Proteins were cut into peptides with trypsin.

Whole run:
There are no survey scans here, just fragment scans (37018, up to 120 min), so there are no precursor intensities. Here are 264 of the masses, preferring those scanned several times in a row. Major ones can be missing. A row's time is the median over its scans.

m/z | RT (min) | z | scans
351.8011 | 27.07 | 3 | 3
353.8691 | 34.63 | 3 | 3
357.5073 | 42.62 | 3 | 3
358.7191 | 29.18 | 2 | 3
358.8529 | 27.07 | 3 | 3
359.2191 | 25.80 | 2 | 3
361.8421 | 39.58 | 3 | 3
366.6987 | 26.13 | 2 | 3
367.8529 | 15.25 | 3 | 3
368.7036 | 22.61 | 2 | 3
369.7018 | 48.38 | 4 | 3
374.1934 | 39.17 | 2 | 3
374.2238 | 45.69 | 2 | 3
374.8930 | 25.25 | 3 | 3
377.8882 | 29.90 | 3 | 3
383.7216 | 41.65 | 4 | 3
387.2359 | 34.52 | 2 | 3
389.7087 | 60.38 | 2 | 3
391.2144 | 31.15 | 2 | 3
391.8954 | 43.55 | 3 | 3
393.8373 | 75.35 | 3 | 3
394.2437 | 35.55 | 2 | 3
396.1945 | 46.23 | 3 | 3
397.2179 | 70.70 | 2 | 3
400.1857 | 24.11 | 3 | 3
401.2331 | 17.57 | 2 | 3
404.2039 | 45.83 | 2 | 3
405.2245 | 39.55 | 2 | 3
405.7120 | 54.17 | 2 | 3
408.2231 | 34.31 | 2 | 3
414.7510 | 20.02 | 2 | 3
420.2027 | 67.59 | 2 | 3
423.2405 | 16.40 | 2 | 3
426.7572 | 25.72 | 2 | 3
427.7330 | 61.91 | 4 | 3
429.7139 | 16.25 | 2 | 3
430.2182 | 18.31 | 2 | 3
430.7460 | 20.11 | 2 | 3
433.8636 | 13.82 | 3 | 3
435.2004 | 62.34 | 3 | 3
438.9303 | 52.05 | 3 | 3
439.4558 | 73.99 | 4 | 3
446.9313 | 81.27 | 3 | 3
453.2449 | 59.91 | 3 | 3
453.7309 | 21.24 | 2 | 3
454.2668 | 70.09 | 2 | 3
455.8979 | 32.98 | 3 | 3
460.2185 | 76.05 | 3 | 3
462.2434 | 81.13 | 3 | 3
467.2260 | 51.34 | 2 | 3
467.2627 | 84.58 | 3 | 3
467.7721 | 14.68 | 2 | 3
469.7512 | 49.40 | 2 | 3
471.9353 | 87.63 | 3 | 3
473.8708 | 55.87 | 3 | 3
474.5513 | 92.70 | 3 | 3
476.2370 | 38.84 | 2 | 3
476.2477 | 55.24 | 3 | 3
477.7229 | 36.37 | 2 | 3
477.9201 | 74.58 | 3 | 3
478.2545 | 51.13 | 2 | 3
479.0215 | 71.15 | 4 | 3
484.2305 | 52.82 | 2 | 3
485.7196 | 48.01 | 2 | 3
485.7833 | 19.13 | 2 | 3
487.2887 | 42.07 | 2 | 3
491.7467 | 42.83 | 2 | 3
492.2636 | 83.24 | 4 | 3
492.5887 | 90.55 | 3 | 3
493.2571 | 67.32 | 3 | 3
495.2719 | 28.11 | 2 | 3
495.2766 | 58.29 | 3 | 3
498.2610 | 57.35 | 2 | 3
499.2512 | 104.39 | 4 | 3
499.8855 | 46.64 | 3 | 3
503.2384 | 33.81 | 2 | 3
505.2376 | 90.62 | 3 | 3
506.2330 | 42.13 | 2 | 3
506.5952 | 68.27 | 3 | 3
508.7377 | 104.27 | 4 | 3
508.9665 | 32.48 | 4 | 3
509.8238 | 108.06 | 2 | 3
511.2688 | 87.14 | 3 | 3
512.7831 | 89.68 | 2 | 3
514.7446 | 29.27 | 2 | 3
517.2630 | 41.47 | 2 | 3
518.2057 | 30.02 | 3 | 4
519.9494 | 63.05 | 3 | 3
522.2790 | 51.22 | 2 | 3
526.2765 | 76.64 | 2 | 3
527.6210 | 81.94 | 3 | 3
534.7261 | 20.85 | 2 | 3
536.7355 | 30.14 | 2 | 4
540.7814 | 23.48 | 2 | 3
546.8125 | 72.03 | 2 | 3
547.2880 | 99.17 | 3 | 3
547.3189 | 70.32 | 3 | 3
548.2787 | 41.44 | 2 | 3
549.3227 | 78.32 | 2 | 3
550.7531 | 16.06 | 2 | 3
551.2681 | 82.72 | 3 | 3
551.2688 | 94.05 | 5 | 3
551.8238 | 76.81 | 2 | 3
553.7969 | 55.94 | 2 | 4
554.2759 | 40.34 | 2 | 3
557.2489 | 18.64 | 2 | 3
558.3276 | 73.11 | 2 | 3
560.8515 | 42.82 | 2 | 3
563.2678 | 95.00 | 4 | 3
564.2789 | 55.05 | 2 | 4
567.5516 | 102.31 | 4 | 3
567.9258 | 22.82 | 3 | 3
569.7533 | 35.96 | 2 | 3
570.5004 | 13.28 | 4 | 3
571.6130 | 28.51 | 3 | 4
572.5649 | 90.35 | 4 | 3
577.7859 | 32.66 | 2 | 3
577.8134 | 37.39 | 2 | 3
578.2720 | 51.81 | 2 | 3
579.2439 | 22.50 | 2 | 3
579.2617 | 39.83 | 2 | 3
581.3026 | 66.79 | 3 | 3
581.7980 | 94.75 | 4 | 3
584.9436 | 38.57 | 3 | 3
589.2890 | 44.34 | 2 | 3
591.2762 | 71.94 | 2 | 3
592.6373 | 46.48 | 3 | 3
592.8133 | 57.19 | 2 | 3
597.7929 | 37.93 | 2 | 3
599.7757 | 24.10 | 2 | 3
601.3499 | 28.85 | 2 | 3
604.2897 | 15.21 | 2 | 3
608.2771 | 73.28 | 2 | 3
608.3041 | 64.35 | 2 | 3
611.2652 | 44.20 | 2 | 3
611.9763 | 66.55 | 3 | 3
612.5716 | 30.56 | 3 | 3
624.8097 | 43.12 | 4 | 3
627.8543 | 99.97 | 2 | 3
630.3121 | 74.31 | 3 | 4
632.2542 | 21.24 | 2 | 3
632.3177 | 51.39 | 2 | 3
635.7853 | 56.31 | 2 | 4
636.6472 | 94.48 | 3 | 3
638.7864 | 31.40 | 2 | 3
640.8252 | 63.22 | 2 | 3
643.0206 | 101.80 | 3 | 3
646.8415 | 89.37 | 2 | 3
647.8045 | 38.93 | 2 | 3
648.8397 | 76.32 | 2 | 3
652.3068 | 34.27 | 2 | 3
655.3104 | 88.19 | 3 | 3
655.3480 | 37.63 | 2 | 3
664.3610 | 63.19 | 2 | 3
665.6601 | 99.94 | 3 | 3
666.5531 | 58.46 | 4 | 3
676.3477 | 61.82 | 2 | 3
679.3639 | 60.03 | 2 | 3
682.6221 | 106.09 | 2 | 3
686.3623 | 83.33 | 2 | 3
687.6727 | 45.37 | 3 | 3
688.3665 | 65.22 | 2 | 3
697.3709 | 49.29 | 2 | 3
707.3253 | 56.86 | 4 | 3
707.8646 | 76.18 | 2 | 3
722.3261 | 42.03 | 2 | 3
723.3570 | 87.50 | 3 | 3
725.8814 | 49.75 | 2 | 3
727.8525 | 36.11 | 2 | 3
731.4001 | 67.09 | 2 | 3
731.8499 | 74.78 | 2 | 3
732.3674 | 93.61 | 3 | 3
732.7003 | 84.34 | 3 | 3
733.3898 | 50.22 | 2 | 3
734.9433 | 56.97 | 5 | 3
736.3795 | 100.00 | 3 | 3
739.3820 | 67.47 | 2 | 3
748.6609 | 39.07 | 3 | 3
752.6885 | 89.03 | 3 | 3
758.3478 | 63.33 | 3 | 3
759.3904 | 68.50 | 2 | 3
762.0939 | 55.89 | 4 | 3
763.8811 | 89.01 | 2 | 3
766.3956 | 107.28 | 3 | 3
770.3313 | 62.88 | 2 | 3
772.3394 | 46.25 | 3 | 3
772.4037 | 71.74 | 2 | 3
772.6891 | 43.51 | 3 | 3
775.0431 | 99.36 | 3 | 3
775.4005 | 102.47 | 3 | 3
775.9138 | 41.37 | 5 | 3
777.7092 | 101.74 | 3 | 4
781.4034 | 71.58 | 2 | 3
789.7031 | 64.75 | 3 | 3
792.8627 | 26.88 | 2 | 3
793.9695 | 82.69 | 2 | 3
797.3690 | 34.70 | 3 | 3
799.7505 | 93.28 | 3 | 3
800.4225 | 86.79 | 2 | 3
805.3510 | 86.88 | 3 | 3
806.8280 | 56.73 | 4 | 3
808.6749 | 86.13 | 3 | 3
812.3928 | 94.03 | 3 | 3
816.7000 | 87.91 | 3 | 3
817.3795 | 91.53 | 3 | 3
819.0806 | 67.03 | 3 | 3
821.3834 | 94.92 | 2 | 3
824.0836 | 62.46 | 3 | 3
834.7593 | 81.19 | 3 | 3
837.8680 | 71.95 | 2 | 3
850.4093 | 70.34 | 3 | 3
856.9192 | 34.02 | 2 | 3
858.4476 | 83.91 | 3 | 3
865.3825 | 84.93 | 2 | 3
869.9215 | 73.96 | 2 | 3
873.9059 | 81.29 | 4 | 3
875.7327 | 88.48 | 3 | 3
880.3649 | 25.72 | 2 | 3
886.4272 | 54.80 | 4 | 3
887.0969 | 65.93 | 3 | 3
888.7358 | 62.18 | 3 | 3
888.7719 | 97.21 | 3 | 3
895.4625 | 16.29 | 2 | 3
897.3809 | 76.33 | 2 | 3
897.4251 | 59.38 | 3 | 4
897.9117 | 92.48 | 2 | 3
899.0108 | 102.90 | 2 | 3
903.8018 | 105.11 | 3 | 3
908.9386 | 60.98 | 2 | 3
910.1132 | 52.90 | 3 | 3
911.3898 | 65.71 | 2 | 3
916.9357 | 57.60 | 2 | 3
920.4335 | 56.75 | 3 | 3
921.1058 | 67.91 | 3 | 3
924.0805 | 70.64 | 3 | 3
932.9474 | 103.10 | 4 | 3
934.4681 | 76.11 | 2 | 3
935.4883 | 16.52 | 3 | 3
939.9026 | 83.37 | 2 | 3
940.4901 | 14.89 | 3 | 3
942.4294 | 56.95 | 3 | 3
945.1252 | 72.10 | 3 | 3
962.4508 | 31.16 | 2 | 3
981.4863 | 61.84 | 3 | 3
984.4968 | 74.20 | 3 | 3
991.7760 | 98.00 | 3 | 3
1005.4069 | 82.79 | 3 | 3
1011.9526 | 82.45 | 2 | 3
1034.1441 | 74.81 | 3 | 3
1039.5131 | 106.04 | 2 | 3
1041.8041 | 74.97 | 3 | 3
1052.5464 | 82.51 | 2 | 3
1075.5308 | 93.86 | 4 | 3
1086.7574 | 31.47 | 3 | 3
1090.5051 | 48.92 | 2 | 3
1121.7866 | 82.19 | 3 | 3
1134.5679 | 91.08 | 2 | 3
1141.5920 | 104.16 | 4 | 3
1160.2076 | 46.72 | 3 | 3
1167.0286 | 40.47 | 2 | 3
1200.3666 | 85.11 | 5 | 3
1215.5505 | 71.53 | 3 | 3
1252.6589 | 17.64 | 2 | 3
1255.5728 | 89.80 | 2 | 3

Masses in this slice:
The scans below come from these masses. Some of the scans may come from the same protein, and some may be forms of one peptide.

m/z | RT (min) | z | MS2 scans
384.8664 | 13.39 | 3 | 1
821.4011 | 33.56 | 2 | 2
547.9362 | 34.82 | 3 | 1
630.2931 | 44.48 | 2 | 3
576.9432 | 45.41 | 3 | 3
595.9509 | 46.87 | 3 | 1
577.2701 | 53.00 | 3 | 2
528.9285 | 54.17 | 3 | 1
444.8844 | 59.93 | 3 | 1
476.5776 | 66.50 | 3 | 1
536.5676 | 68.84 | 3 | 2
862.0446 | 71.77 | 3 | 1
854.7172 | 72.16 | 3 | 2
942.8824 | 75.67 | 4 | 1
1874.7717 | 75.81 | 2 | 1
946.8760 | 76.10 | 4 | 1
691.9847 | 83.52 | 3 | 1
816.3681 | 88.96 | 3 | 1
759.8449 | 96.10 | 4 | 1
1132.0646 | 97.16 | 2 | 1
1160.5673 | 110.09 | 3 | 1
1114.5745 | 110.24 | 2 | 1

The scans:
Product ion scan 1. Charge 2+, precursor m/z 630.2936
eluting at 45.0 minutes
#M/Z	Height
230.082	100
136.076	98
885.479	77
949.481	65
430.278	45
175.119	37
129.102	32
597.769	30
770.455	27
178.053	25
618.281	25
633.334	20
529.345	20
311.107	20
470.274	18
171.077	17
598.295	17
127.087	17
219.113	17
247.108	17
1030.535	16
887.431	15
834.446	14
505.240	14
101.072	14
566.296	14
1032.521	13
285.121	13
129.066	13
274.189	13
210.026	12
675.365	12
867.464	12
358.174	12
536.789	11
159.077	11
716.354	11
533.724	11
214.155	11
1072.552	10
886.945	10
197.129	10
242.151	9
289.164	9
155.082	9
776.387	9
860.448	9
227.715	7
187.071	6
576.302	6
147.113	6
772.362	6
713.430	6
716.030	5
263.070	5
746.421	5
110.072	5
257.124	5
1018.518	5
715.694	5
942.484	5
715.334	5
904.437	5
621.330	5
Proposed peptide: YM[Oxidation]DGM[Oxidation]TVGVVR
Match probability: 0.99
Alternatives: none found
Assignments:
136.076,Imm-Y
885.479,y9-CH4SO
949.481,y9
430.278,y4
175.119,y1
770.455,y8-CH4SO
529.345,y5
311.107,b2
598.295,precursor-CH4SO(2+)
247.108,b2-CH4SO
834.446,y8
1032.521,y10-CH4SO
274.189,y2
713.430,y7-CH4SO

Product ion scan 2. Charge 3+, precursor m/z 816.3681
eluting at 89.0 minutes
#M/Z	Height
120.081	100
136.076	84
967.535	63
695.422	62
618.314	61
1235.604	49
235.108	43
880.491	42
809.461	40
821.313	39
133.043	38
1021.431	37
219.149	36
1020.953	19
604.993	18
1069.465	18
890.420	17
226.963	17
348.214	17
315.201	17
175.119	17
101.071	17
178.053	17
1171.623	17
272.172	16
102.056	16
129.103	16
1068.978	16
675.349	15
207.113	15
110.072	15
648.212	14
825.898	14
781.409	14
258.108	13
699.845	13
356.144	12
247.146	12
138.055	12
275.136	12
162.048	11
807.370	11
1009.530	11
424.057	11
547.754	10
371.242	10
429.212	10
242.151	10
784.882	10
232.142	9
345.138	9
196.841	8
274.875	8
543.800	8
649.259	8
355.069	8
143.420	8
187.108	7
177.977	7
Proposed peptide: VFC[Carbamidomethyl]NM[Oxidation]ETGETC[Carbamidomethyl]ISANPLNVPR and a sodium ion in place of a proton (+21.982 Da), position not fixed by the fragments
Match probability: 0.90
Alternatives: none found
Assignments:
120.081,Imm-F
967.535,y9
695.422,y6
880.491,y8
809.461,y7
133.043,Imm-C(cam)
219.149,a2
1020.953,y18(2+)
890.420,y16(2+)
348.214,y6(2+)
175.119,y1
272.172,y2
102.056,Imm-E
825.898,y15(2+)
247.146,b2
371.242,y3

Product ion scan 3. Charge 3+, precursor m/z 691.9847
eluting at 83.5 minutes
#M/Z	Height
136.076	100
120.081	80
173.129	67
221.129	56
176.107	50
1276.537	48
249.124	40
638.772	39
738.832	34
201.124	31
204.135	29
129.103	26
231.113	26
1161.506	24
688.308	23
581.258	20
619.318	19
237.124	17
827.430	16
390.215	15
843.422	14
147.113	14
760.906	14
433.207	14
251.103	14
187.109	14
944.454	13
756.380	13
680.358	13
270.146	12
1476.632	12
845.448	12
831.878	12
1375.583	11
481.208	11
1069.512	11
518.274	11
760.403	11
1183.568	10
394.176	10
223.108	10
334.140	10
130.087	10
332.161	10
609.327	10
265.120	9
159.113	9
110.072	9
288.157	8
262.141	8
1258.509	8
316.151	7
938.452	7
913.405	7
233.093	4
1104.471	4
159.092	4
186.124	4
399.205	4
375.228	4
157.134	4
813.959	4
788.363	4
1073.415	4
Proposed peptide: FTYSVTVDGC[Carbamidomethyl]TSHTGAWGK
Match probability: 0.99
Alternatives: none found
Assignments:
136.076,Imm-Y
120.081,Imm-F
173.129,int(VT-CO)
221.129,a2
1276.537,y12
249.124,b2
638.772,y12(2+)
738.832,y14(2+)
201.124,int(VT)
204.135,y2
129.103,y1-H2O
231.113,b2-H2O
1161.506,y11
688.308,y13(2+)
581.258,y11(2+)
619.318,y6
237.124,int(TY-CO)
390.215,y3
843.422,y8
147.113,y1
251.103,int(YS)
187.109,y2-NH3
944.454,y9
756.380,y7
270.146,int(SVT-H2O)
1476.632,y14
831.878,y16(2+)
1375.583,y13
481.208,b4-H2O
518.274,y5
394.176,b3-H2O
223.108,int(YS-CO)
130.087,y1-NH3
265.120,int(TY)
110.072,Imm-H
288.157,int(SVT)
1258.509,y12-H2O
316.151,int(TVD)
913.405,y17(2+)
233.093,int(YS-H2O)
1104.471,y10
159.092,Imm-W
186.124,y2-H2O
788.363,y15(2+)

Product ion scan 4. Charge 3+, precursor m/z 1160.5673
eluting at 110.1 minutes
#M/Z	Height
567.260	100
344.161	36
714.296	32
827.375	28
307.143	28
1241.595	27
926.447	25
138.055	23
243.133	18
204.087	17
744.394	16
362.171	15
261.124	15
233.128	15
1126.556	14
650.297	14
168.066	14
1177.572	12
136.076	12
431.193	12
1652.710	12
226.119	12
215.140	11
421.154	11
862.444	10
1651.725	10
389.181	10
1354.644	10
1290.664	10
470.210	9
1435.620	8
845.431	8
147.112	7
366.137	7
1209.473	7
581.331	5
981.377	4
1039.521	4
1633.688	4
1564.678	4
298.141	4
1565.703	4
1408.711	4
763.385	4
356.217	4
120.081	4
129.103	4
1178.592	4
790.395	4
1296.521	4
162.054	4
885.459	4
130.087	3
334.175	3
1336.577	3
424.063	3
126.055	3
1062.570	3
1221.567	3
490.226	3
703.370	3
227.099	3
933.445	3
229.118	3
Proposed peptide: LELPQYTSSDSDVESPYTLIDSLVLM[Oxidation]PYC[Carbamidomethyl]K
Match probability: 0.90
Alternatives: none found
Assignments:
567.260,y4
344.161,int(PYT-H2O)
714.296,y5
827.375,y6
307.143,y2
1241.595,y10
926.447,y7
243.133,b2
744.394,b6
362.171,int(PYT)
261.124,int(PY)
233.128,int(PY-CO)
1126.556,y9
650.297,y5-CH4SO
136.076,Imm-Y
226.119,int(PQ)
215.140,a2
421.154,int(PYC[Carbamidomethyl])
862.444,y7-CH4SO
1651.725,b15
389.181,int(PQY)
470.210,y3
845.431,b7
147.112,y1
581.331,b5
1039.521,y8
1564.678,b14
356.217,b3
129.103,y1-H2O
130.087,y1-NH3
1336.577,b12
1221.567,b11
490.226,int(PQYT)
229.118,int(VE)

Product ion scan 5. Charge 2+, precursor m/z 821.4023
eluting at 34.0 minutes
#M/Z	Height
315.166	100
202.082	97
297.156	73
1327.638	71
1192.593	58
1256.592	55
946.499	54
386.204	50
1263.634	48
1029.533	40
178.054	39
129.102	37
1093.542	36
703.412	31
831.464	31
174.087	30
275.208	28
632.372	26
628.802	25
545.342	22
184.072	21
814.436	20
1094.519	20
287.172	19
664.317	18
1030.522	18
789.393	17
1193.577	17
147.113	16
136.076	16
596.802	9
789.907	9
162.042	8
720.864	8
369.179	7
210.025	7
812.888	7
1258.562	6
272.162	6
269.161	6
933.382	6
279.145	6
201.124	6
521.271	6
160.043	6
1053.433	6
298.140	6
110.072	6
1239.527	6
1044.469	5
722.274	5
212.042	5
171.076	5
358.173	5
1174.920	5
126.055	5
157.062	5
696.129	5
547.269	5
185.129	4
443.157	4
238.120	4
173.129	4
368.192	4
Proposed peptide: NSIAYM[Oxidation]DQASGNVKK
Match probability: 0.99
Alternatives: none found
Assignments:
315.166,b3
202.082,b2
297.156,b3-H2O
1327.638,y12
1192.593,y11-CH4SO
1256.592,y11
946.499,y9
386.204,b4
1263.634,y12-CH4SO
1029.533,y10-CH4SO
129.102,y1-H2O
1093.542,y10
703.412,y7
831.464,y8
174.087,a2
275.208,y2
632.372,y6
628.802,y11(2+)
545.342,y5
184.072,b2-H2O
814.436,y8-NH3
287.172,a3
664.317,y12(2+)
147.113,y1
136.076,Imm-Y
596.802,y11-CH4SO(2+)
720.864,y13(2+)
369.179,b4-NH3
812.888,precursor-NH3(2+)
272.162,int(SIA)
201.124,int(SI)
298.140,b3-NH3
358.173,int(SGNV)
547.269,y10(2+)
185.129,int(IA)
173.129,int(SI-CO)
368.192,b4-H2O

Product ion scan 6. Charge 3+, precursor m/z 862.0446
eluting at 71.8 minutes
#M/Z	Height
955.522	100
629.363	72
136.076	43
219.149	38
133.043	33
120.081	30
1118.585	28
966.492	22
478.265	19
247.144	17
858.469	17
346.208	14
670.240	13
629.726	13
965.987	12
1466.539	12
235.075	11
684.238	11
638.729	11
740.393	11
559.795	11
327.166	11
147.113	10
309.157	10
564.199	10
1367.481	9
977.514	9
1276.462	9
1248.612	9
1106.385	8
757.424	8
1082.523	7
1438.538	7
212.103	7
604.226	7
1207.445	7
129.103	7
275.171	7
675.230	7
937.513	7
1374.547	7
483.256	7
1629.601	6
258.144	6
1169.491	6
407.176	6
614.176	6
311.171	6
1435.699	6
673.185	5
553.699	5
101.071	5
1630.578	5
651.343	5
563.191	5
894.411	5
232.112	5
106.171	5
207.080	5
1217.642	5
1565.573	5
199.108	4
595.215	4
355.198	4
Proposed peptide: VFC[Carbamidomethyl]NM[Oxidation]ETGETC[Carbamidomethyl]VYPTQPSVAQK with a sodium ion in place of a proton (+21.982 Da); the site is not settled
Match probability: 0.90
Alternatives: none found
Assignments:
955.522,y9
629.363,y6
136.076,Imm-Y
219.149,a2
133.043,Imm-C(cam)
120.081,Imm-F
1118.585,y10
478.265,y9(2+)
247.144,b2
858.469,y8
346.208,y3
1466.539,b12
740.393,y7-NH3
559.795,y10(2+)
327.166,int(PTQ)
147.113,y1
309.157,int(PTQ-H2O)
1367.481,b11
1106.385,b9
757.424,y7
1438.538,a12
1207.445,b10
129.103,y1-H2O
275.171,y2
937.513,y9-H2O
483.256,int(PSVAQ)
1629.601,b13
258.144,y2-NH3
1169.491,y20(2+)
407.176,b3
101.071,Imm-Q
894.411,y16(2+)
199.108,int(PT)
355.198,int(PSVA)

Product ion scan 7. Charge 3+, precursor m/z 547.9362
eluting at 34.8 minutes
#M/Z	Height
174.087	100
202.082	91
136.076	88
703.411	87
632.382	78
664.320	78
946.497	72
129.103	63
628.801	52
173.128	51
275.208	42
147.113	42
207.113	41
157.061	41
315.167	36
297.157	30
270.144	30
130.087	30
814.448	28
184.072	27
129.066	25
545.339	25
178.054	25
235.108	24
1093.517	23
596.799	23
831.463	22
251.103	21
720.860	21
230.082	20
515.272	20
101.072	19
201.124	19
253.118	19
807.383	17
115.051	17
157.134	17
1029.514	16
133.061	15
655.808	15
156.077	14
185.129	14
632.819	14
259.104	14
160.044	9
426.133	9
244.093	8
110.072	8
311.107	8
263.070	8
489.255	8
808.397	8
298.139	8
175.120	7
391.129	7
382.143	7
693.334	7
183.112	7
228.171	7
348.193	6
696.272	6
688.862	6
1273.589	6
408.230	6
The same neutral mass as scan 5, in a different charge state. Recurring here: that scan's y2, y5, y7, y8, y9, y11(2+), y12(2+) and y13(2+).
Proposed peptide: NSIAYM[Oxidation]DQASGNVKK
Match probability: 0.99
Alternatives: none found
Assignments:
174.087,a2
202.082,b2
136.076,Imm-Y
703.411,y7
664.320,y12(2+)
946.497,y9
129.103,y1-H2O
628.801,y11(2+)
173.128,int(SI-CO)
275.208,y2
147.113,y1
207.113,int(AY-CO)
315.167,b3
297.157,b3-H2O
130.087,y1-NH3
814.448,y8-NH3
184.072,b2-H2O
545.339,y5
235.108,int(AY)
596.799,y11-CH4SO(2+)
831.463,y8
720.860,y13(2+)
101.072,Imm-Q
201.124,int(SI)
157.134,int(IA-CO)
655.808,y12-NH3(2+)
185.129,int(IA)
259.104,int(SGN)
426.133,int(YM[Oxidation]D)
244.093,int(DQ)
311.107,int(YM[Oxidation])
263.070,int(M[Oxidation]D)
298.139,b3-NH3
391.129,int(M[Oxidation]DQ)
382.143,int(AYM[Oxidation])
183.112,int(SI-H2O)
228.171,int(VK)
348.193,int(IAY)
688.862,y13-CH4SO(2+)

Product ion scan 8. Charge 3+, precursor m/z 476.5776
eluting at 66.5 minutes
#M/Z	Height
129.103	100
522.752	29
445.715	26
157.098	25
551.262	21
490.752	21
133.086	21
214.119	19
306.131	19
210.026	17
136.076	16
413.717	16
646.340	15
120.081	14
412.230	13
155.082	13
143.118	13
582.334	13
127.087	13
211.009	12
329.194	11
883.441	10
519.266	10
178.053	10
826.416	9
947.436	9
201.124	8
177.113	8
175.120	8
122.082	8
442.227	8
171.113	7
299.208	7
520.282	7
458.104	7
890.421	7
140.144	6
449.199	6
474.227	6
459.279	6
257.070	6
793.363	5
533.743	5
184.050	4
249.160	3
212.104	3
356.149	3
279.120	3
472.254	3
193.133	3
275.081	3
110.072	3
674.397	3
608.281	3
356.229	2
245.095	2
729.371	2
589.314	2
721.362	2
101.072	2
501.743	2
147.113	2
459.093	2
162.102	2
Proposed peptide: GVGLGPGPM[Oxidation]GLM[Oxidation]GPR
Match probability: 0.99
Alternatives: none found
Assignments:
129.103,a2
522.752,y10(2+)
445.715,y8(2+)
157.098,b2
551.262,y11(2+)
490.752,y10-CH4SO(2+)
214.119,b3
413.717,y8-CH4SO(2+)
646.340,y6
412.230,y4-CH4SO
155.082,int(GP)
143.118,int(GL-CO)
582.334,y6-CH4SO
127.087,int(GP-CO)
329.194,y3
883.441,y9-CH4SO
519.266,y11-CH4SO(2+)
947.436,y9
175.120,y1
442.227,y9-CH4SO(2+)
171.113,int(GL)
890.421,y8
474.227,y9(2+)
793.363,y7
212.104,int(GPG)
245.095,int(PM[Oxidation])
729.371,y7-CH4SO
589.314,y5

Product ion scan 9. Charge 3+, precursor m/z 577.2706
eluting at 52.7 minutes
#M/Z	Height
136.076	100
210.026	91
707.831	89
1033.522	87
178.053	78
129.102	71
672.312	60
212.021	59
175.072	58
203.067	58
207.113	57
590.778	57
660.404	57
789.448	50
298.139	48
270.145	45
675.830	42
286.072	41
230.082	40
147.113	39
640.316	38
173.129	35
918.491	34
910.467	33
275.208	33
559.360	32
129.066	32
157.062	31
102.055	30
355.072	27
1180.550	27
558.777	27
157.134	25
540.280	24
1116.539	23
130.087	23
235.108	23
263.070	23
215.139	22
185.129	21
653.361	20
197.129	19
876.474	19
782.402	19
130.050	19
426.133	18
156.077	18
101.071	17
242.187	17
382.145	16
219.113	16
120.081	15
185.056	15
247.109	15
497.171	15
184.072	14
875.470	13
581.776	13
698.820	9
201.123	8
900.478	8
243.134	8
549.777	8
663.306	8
Proposed peptide: N[Deamidated]SIAYM[Oxidation]DEETGNLKK
Match probability: 0.95
Alternatives: none found
Assignments:
136.076,Imm-Y
707.831,y12(2+)
1033.522,y9
129.102,y1-H2O
672.312,y11(2+)
175.072,a2
203.067,b2
207.113,int(AY-CO)
590.778,y10(2+)
660.404,y6
789.448,y7
298.139,b3-H2O
675.830,y12-CH4SO(2+)
147.113,y1
640.316,y11-CH4SO(2+)
173.129,int(SI-CO)
918.491,y8
275.208,y2
559.360,y5
102.055,Imm-E
1180.550,y10
558.777,y10-CH4SO(2+)
157.134,int(IA-CO)
130.087,y1-NH3
235.108,int(AY)
263.070,int(M[Oxidation]D)
185.129,int(IA)
426.133,int(YM[Oxidation]D)
242.187,int(LK)
382.145,int(AYM[Oxidation])
185.056,b2-H2O
497.171,int(AYM[Oxidation]D)
581.776,y10-H2O(2+)
698.820,y12-H2O(2+)
201.123,int(SI)
900.478,y8-H2O
663.306,y11-H2O(2+)

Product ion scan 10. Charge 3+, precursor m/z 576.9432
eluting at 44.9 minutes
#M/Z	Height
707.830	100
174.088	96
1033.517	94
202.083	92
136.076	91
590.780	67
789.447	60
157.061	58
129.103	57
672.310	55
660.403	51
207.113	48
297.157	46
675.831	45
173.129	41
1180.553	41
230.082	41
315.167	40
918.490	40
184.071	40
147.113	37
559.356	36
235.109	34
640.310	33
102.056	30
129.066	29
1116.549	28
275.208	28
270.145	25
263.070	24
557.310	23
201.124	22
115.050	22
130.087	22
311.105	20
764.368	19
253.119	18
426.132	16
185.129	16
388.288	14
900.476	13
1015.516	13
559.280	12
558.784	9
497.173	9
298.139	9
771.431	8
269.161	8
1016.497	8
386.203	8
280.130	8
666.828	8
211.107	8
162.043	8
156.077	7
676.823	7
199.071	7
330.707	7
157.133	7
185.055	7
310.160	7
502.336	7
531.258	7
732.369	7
Relative to scan 9, this peptide measures about 0.98 Da lighter. Recurring here: that scan's y6, y7, y8, y9, y10, y10(2+), y11(2+) and y12(2+). Moved by the same mass: that scan's b2 to 202.083.
Proposed peptide: NSIAYM[Oxidation]DEETGNLKK
Match probability: 0.99
Alternatives: none found
Assignments:
707.830,y12(2+)
174.088,a2
1033.517,y9
202.083,b2
136.076,Imm-Y
590.780,y10(2+)
789.447,y7
129.103,y1-H2O
672.310,y11(2+)
660.403,y6
207.113,int(AY-CO)
297.157,b3-H2O
675.831,y12-CH4SO(2+)
173.129,int(SI-CO)
1180.553,y10
315.167,b3
918.490,y8
184.071,b2-H2O
147.113,y1
559.356,y5
235.109,int(AY)
640.310,y11-CH4SO(2+)
102.056,Imm-E
1116.549,y10-CH4SO
275.208,y2
263.070,int(M[Oxidation]D)
201.124,int(SI)
130.087,y1-NH3
311.105,int(YM[Oxidation])
764.368,y13(2+)
426.132,int(YM[Oxidation]D)
185.129,int(IA)
388.288,y3
900.476,y8-H2O
1015.516,y9-H2O
559.280,y10-CH4SO(2+) isotope
558.784,y10-CH4SO(2+)
497.173,int(AYM[Oxidation]D)
298.139,b3-NH3
771.431,y7-H2O
1016.497,y9-NH3
386.203,b4
330.707,y6(2+)
157.133,int(IA-CO)
185.055,b2-NH3
502.336,y4
531.258,b5-H2O
732.369,y13-CH4SO(2+)

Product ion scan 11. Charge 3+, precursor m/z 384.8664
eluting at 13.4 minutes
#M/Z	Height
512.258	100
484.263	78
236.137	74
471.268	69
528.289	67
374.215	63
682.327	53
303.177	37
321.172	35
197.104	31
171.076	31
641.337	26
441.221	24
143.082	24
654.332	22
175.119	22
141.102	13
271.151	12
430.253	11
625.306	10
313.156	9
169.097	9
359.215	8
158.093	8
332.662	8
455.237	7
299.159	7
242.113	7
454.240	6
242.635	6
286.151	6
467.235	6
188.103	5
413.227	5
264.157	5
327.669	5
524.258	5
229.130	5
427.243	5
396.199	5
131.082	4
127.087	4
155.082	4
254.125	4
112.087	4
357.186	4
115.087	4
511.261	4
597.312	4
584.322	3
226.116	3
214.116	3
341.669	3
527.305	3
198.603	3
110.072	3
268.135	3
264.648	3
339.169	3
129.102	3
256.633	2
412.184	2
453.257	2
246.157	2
Proposed peptide: unidentified

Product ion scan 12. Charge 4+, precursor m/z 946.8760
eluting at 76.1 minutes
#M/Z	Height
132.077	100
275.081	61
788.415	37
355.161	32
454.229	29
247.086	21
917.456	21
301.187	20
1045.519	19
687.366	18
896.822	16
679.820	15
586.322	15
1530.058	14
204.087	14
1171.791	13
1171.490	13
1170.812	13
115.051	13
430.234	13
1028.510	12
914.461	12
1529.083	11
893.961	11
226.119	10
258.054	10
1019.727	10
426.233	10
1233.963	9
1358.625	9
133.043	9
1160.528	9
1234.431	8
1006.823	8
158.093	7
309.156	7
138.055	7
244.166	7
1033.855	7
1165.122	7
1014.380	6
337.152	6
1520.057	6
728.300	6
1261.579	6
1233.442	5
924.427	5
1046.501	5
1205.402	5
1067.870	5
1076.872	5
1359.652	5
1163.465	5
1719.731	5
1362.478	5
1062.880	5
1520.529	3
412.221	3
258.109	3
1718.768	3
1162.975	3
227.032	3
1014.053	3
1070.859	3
Proposed peptide: NC[Carbamidomethyl]PGAEVPEGEC[Carbamidomethyl]C[Carbamidomethyl]PVC[Carbamidomethyl]PDGSESPTDQETTGVEGPK, carrying a potassium ion in place of a proton (+37.956 Da) at an undetermined site
Match probability: 0.40
Alternatives: none found
Assignments:
275.081,b2
788.415,y8
355.161,int(PGAE)
454.229,int(PGAEV)
247.086,a2
917.456,y9
301.187,y3
1045.519,y10
687.366,y7
679.820,y13(2+)
586.322,y6
430.234,y4
1529.083,y28(2+)
226.119,int(PGA)
258.054,b2-NH3
1358.625,y13
133.043,Imm-C(cam)
1160.528,y11
244.166,y2
728.300,b7
1261.579,y12
412.221,y4-H2O
258.109,int(GAE)
1718.768,y17
1162.975,y22(2+)

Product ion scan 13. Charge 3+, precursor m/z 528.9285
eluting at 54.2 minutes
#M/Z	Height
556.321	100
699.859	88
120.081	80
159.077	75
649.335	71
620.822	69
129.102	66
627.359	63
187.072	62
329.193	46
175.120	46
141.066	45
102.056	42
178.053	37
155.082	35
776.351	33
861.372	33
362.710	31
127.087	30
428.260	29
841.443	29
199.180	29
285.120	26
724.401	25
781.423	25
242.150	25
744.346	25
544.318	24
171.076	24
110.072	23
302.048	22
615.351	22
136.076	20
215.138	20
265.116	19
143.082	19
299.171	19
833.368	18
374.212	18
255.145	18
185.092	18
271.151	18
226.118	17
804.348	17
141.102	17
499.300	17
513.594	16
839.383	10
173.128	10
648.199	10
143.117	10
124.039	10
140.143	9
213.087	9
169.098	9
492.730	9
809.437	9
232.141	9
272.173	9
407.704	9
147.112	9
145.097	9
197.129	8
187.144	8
Proposed peptide: no confident match

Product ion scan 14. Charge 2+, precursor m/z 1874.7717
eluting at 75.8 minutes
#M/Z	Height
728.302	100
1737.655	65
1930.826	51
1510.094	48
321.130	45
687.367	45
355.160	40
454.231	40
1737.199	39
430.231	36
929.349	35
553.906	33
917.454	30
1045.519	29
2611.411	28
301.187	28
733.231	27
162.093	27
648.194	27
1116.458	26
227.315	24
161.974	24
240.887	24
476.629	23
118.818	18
Proposed peptide: NC[Carbamidomethyl]PGAEVPEGEC[Carbamidomethyl]C[Carbamidomethyl]PVC[Carbamidomethyl]PDGSESPTDQETTGVEGPK via the M+2 peak
Match probability: 0.60
Alternatives: none found
Assignments:
728.302,b7
1930.826,y19
1510.094,y28(2+)
687.367,y7
355.160,int(PGAE)
454.231,int(PGAEV)
430.231,y4
917.454,y9
1045.519,y10
301.187,y3
733.231,int(PEGEC[Carbamidomethyl]C[Carbamidomethyl])

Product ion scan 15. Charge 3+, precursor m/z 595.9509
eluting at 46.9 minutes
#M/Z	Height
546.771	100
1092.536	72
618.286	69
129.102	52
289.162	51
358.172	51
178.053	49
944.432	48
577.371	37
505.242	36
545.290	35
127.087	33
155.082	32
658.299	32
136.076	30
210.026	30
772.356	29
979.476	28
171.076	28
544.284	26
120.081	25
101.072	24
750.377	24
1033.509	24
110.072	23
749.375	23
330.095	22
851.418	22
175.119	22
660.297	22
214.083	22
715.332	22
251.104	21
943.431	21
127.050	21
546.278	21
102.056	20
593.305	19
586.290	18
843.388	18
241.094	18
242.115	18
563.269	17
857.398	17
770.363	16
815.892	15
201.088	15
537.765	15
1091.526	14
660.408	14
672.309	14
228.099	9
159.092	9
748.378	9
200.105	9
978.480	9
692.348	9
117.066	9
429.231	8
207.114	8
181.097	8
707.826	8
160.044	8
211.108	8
Proposed peptide: [Carbamidomethyl]-NSIAYM[Oxidation]DEETGNLKK
Match probability: 0.25
Alternatives: none found
Assignments:
129.102,y1-H2O
136.076,Imm-Y
1033.509,y9
102.056,Imm-E
241.094,b2-H2O
660.408,y6
672.309,y11(2+)
707.826,y12(2+)

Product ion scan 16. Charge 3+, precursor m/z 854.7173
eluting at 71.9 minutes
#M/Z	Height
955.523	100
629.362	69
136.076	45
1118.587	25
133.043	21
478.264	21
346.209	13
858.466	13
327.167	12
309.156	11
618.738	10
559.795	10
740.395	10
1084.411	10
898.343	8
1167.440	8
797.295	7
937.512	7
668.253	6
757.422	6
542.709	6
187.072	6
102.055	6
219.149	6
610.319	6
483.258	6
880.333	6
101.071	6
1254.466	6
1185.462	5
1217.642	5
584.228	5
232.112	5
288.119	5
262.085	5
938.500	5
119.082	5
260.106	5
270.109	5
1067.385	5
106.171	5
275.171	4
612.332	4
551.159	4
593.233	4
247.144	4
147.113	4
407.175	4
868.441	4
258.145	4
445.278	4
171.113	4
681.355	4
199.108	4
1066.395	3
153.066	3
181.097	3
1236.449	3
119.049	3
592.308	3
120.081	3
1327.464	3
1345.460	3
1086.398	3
Relative to scan 6, this peptide measures about 21.98 Da lighter. Shared peaks include scan 6's y3, y6, y7, y8, y9, y9(2+), y10 and y10(2+). Shifted by that mass: scan 6's b9 to 1084.411, b10 to 1185.462.
Proposed peptide: VFC[Carbamidomethyl]NM[Oxidation]ETGETC[Carbamidomethyl]VYPTQPSVAQK
Match probability: 0.99
Alternatives: none found
Assignments:
955.523,y9
629.362,y6
136.076,Imm-Y
1118.587,y10
133.043,Imm-C(cam)
478.264,y9(2+)
346.209,y3
858.466,y8
327.167,int(PTQ)
309.156,int(PTQ-H2O)
559.795,y10(2+)
740.395,y7-NH3
1084.411,b9
898.343,b7
1167.440,b10-H2O
797.295,b6
937.512,y9-H2O
668.253,b5
757.422,y7
187.072,int(GE)
102.055,Imm-E
219.149,a2
610.319,int(PTQPSV)
483.258,int(PSVAQ)
880.333,b7-H2O
101.071,Imm-Q
1185.462,b10
1217.642,y11
232.112,int(C[Carbamidomethyl]V-CO)
288.119,int(ETG)
262.085,int(NM[Oxidation])
938.500,y9-NH3
260.106,int(C[Carbamidomethyl]V)
270.109,int(ETG-H2O)
1067.385,b9-NH3
275.171,y2
612.332,y6-NH3
551.159,int(C[Carbamidomethyl]NM[Oxidation]E)
247.144,b2
147.113,y1
407.175,b3
258.145,y2-NH3
445.278,y4
171.113,int(VA)
199.108,int(PT)
1066.395,b9-H2O
181.097,int(PT-H2O)
120.081,Imm-F
1327.464,b11-H2O

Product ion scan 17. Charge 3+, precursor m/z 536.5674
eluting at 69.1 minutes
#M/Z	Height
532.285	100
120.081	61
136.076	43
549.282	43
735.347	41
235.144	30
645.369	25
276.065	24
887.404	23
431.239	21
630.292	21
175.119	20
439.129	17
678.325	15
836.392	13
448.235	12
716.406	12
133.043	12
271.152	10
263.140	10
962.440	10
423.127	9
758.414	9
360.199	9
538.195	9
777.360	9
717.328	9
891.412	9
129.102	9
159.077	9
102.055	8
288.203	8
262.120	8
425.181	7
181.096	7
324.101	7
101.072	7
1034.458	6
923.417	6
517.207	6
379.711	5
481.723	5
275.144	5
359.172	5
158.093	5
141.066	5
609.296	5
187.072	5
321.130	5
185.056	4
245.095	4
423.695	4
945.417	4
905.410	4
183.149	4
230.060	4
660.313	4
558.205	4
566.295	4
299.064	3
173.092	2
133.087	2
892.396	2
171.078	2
Proposed peptide: VYC[Carbamidomethyl]DFSTGETC[Carbamidomethyl]IR
Match probability: 0.99
Alternatives: none found
Assignments:
120.081,Imm-F
136.076,Imm-Y
549.282,y4
735.347,y6
235.144,a2
276.065,int(C[Carbamidomethyl]D)
175.119,y1
439.129,int(YC[Carbamidomethyl]D)
678.325,y5
836.392,y7
448.235,y3
133.043,Imm-C(cam)
263.140,b2
538.195,b4
159.077,int(TG)
102.055,Imm-E
288.203,y2
324.101,int(YC[Carbamidomethyl])
275.144,y4(2+)
359.172,y6-H2O(2+)
158.093,y1-NH3
141.066,int(TG-H2O)
187.072,int(GE)
905.410,y8-H2O
660.313,y5-H2O
Another precursor seems to contribute: LPM[Oxidation]SGQFNAITAQGR/3 at m/z 536.27, with y3 360.199, y4 431.239, y5 532.285, b6 630.292, y6 645.369, y7 716.406, b7 777.360, b9 962.440

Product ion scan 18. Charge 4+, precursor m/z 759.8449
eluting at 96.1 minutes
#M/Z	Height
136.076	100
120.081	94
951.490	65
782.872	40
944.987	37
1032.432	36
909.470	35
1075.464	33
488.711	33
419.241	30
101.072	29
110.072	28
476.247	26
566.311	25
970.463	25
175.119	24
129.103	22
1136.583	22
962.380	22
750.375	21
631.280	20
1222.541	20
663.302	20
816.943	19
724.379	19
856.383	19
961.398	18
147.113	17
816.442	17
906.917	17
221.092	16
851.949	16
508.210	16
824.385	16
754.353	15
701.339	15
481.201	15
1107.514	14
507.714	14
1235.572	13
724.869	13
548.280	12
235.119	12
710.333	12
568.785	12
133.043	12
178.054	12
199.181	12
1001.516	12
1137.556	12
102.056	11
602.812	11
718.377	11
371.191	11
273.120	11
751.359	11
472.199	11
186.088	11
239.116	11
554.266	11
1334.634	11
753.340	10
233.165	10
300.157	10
Proposed peptide: YGFC[Carbamidomethyl]PHEALFTM[Oxidation]GGNAEGQPC[Carbamidomethyl]KFPFR via the M+2 peak
Match probability: 0.90
Alternatives: none found
Assignments:
136.076,Imm-Y
120.081,Imm-F
951.490,y7
782.872,y14(2+)
1075.464,b9
419.241,y3
101.072,Imm-Q
110.072,Imm-H
476.247,y7(2+)
566.311,y4
175.119,y1
1136.583,y9
962.380,b8
1222.541,b10
856.383,y15(2+)
906.917,y16(2+)
221.092,b2
824.385,y15-CH4SO(2+)
754.353,y13(2+)
548.280,int(PHEAL)
235.119,int(PH)
568.785,y9(2+)
133.043,Imm-C(cam)
102.056,Imm-E
186.088,int(NA)

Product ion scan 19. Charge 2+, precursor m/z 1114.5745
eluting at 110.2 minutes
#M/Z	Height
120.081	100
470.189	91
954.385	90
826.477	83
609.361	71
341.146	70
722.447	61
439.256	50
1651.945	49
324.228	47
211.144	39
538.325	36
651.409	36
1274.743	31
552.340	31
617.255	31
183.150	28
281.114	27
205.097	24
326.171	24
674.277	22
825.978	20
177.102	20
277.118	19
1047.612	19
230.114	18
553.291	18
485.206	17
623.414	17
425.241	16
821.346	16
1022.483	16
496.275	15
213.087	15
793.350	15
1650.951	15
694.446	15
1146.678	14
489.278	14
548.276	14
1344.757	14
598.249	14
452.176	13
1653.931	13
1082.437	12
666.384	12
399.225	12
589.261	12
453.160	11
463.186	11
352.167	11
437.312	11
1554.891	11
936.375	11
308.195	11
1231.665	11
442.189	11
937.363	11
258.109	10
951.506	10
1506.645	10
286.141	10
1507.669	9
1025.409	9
Proposed peptide: LPIIDVAPLDVGAPDQEFGFD
Match probability: 0.90
Alternatives: none found
Assignments:
120.081,Imm-F
470.189,int(PDQE)
954.385,y8
609.361,int(PIIDVA)
341.146,int(PDQ)
722.447,b7
439.256,int(PIID)
324.228,b3
211.144,b2
538.325,int(PIIDV)
651.409,b6
1274.743,b13
552.340,b5
617.255,int(PDQEF)
183.150,a2
281.114,y2
326.171,int(PLD)
674.277,int(PDQEFG)
1047.612,b10
485.206,y4
623.414,a6
425.241,int(PLDV)
694.446,a7
1146.678,b11
1082.437,y10
399.225,int(IDVA)
352.167,int(FGF)
437.312,b4
936.375,y8-H2O
937.363,y8-NH3
286.141,int(DVA)

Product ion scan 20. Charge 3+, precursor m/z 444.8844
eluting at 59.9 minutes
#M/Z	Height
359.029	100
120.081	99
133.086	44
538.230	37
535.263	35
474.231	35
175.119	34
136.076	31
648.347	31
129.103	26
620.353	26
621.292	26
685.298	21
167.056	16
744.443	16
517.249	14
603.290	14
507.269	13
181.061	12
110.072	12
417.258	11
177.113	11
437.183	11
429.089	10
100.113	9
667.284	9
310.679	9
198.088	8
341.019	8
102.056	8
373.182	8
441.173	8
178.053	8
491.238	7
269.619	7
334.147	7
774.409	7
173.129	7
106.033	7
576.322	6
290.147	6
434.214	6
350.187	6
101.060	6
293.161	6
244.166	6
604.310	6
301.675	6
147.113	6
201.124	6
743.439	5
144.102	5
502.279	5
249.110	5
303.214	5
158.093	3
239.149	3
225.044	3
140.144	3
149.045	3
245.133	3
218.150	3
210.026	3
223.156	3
Proposed peptide: GRYGTLFTM[Oxidation]DR
Match probability: 0.99
Alternatives: none found
Assignments:
120.081,Imm-F
538.230,y4
535.263,b5
474.231,y4-CH4SO
175.119,y1
136.076,Imm-Y
648.347,b6
620.353,a6
685.298,y5
517.249,b5-H2O
507.269,a5
437.183,y3
667.284,y5-H2O
373.182,y3-CH4SO
269.619,y4(2+)
334.147,y5-H2O(2+)
290.147,y2
434.214,b4
158.093,y1-NH3

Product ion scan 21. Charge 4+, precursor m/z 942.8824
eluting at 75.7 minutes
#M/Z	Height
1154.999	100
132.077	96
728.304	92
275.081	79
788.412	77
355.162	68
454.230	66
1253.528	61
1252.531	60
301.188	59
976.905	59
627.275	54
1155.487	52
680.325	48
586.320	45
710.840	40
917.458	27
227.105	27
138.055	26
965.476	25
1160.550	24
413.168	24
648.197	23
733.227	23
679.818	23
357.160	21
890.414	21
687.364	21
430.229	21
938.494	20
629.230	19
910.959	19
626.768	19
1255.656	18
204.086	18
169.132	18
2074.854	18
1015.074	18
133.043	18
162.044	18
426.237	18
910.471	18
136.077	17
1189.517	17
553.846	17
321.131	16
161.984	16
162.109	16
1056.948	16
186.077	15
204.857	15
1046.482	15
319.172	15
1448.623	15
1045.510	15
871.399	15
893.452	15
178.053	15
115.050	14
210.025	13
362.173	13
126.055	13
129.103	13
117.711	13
Proposed peptide: NC[Carbamidomethyl]PGAEVPEGEC[Carbamidomethyl]C[Carbamidomethyl]PVC[Carbamidomethyl]PDGSESPTDQETTGVEGPK and a sodium ion in place of a proton (+21.982 Da), position not fixed by the fragments
Match probability: 0.40
Alternatives: none found
Assignments:
1154.999,y22(2+)
728.304,b7
275.081,b2
788.412,y8
355.162,int(PGAE)
454.230,int(PGAEV)
301.188,y3
976.905,y19(2+)
586.320,y6
917.458,y9
1160.550,y11
413.168,int(PEGE)
733.227,int(PEGEC[Carbamidomethyl]C[Carbamidomethyl])
679.818,y13(2+)
357.160,int(C[Carbamidomethyl]PV)
687.364,y7
430.229,y4
629.230,b6
133.043,Imm-C(cam)
1056.948,y20(2+)
1045.510,y10
129.103,y1-H2O

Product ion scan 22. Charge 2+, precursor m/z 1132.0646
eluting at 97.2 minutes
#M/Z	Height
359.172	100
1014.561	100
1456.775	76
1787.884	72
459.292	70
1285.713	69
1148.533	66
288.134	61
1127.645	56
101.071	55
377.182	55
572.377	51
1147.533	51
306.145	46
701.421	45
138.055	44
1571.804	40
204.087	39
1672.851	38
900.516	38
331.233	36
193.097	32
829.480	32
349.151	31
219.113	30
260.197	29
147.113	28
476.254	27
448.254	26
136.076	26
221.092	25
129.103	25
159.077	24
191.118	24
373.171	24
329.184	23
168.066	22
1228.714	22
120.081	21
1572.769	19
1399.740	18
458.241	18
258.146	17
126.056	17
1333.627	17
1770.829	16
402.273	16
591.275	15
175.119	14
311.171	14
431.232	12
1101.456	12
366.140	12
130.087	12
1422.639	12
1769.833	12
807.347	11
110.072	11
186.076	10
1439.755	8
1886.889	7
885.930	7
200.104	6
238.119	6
Proposed peptide: AFSAVDTDGNGTINAQELGAALK
Match probability: 0.99
Alternatives: none found
Assignments:
359.172,b4-H2O
1014.561,y10
1456.775,y15
1787.884,y18
459.292,y5
1285.713,y13
288.134,b3-H2O
1127.645,y11
101.071,Imm-Q
377.182,b4
572.377,y6
306.145,b3
701.421,y7
1571.804,y16
1672.851,y17
900.516,y9
331.233,y3
829.480,y8
219.113,b2
260.197,y2
147.113,y1
476.254,b5
448.254,a5
129.103,y1-H2O
159.077,int(SA)
191.118,a2
373.171,int(SAVD)
329.184,int(TIN)
120.081,Imm-F
1399.740,y14
458.241,b5-H2O
258.146,int(SAV)
402.273,y4
591.275,b6
311.171,int(TIN-H2O)
130.087,y1-NH3
807.347,b8
1439.755,y15-NH3
885.930,y18-NH3(2+)
200.104,int(AQ)

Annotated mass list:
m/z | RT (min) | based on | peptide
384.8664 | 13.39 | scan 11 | no label
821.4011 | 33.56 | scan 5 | NSIAYM[Oxidation]DQASGNVKK
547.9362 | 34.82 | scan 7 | NSIAYM[Oxidation]DQASGNVKK
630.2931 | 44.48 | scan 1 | YM[Oxidation]DGM[Oxidation]TVGVVR
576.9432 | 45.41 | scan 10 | NSIAYM[Oxidation]DEETGNLKK
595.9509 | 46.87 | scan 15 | [Carbamidomethyl]-NSIAYM[Oxidation]DEETGNLKK (only a guess)
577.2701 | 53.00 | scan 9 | N[Deamidated]SIAYM[Oxidation]DEETGNLKK
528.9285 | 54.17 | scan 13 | no label
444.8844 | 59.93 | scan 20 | GRYGTLFTM[Oxidation]DR
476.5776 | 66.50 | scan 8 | GVGLGPGPM[Oxidation]GLM[Oxidation]GPR
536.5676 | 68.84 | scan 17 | VYC[Carbamidomethyl]DFSTGETC[Carbamidomethyl]IR
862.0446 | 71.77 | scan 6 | VFC[Carbamidomethyl]NM[Oxidation]ETGETC[Carbamidomethyl]VYPTQPSVAQK plus a sodium ion in place of a proton (+21.982 Da), site not determined
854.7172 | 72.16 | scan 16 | VFC[Carbamidomethyl]NM[Oxidation]ETGETC[Carbamidomethyl]VYPTQPSVAQK
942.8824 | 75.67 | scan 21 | NC[Carbamidomethyl]PGAEVPEGEC[Carbamidomethyl]C[Carbamidomethyl]PVC[Carbamidomethyl]PDGSESPTDQETTGVEGPK plus a sodium ion in place of a proton (+21.982 Da), site not determined (only a guess)
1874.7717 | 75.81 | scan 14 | NC[Carbamidomethyl]PGAEVPEGEC[Carbamidomethyl]C[Carbamidomethyl]PVC[Carbamidomethyl]PDGSESPTDQETTGVEGPK via the M+2 peak (uncertain)
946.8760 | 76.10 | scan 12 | NC[Carbamidomethyl]PGAEVPEGEC[Carbamidomethyl]C[Carbamidomethyl]PVC[Carbamidomethyl]PDGSESPTDQETTGVEGPK + a potassium ion in place of a proton (+37.956 Da) (site open) (only a guess)
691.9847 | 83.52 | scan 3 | FTYSVTVDGC[Carbamidomethyl]TSHTGAWGK
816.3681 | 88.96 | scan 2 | VFC[Carbamidomethyl]NM[Oxidation]ETGETC[Carbamidomethyl]ISANPLNVPR with a sodium ion in place of a proton (+21.982 Da) (unlocalised)
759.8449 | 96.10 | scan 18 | YGFC[Carbamidomethyl]PHEALFTM[Oxidation]GGNAEGQPC[Carbamidomethyl]KFPFR via the M+2 peak
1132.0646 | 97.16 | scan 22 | AFSAVDTDGNGTINAQELGAALK
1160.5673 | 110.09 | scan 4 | LELPQYTSSDSDVESPYTLIDSLVLM[Oxidation]PYC[Carbamidomethyl]K
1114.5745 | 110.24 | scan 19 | LPIIDVAPLDVGAPDQEFGFD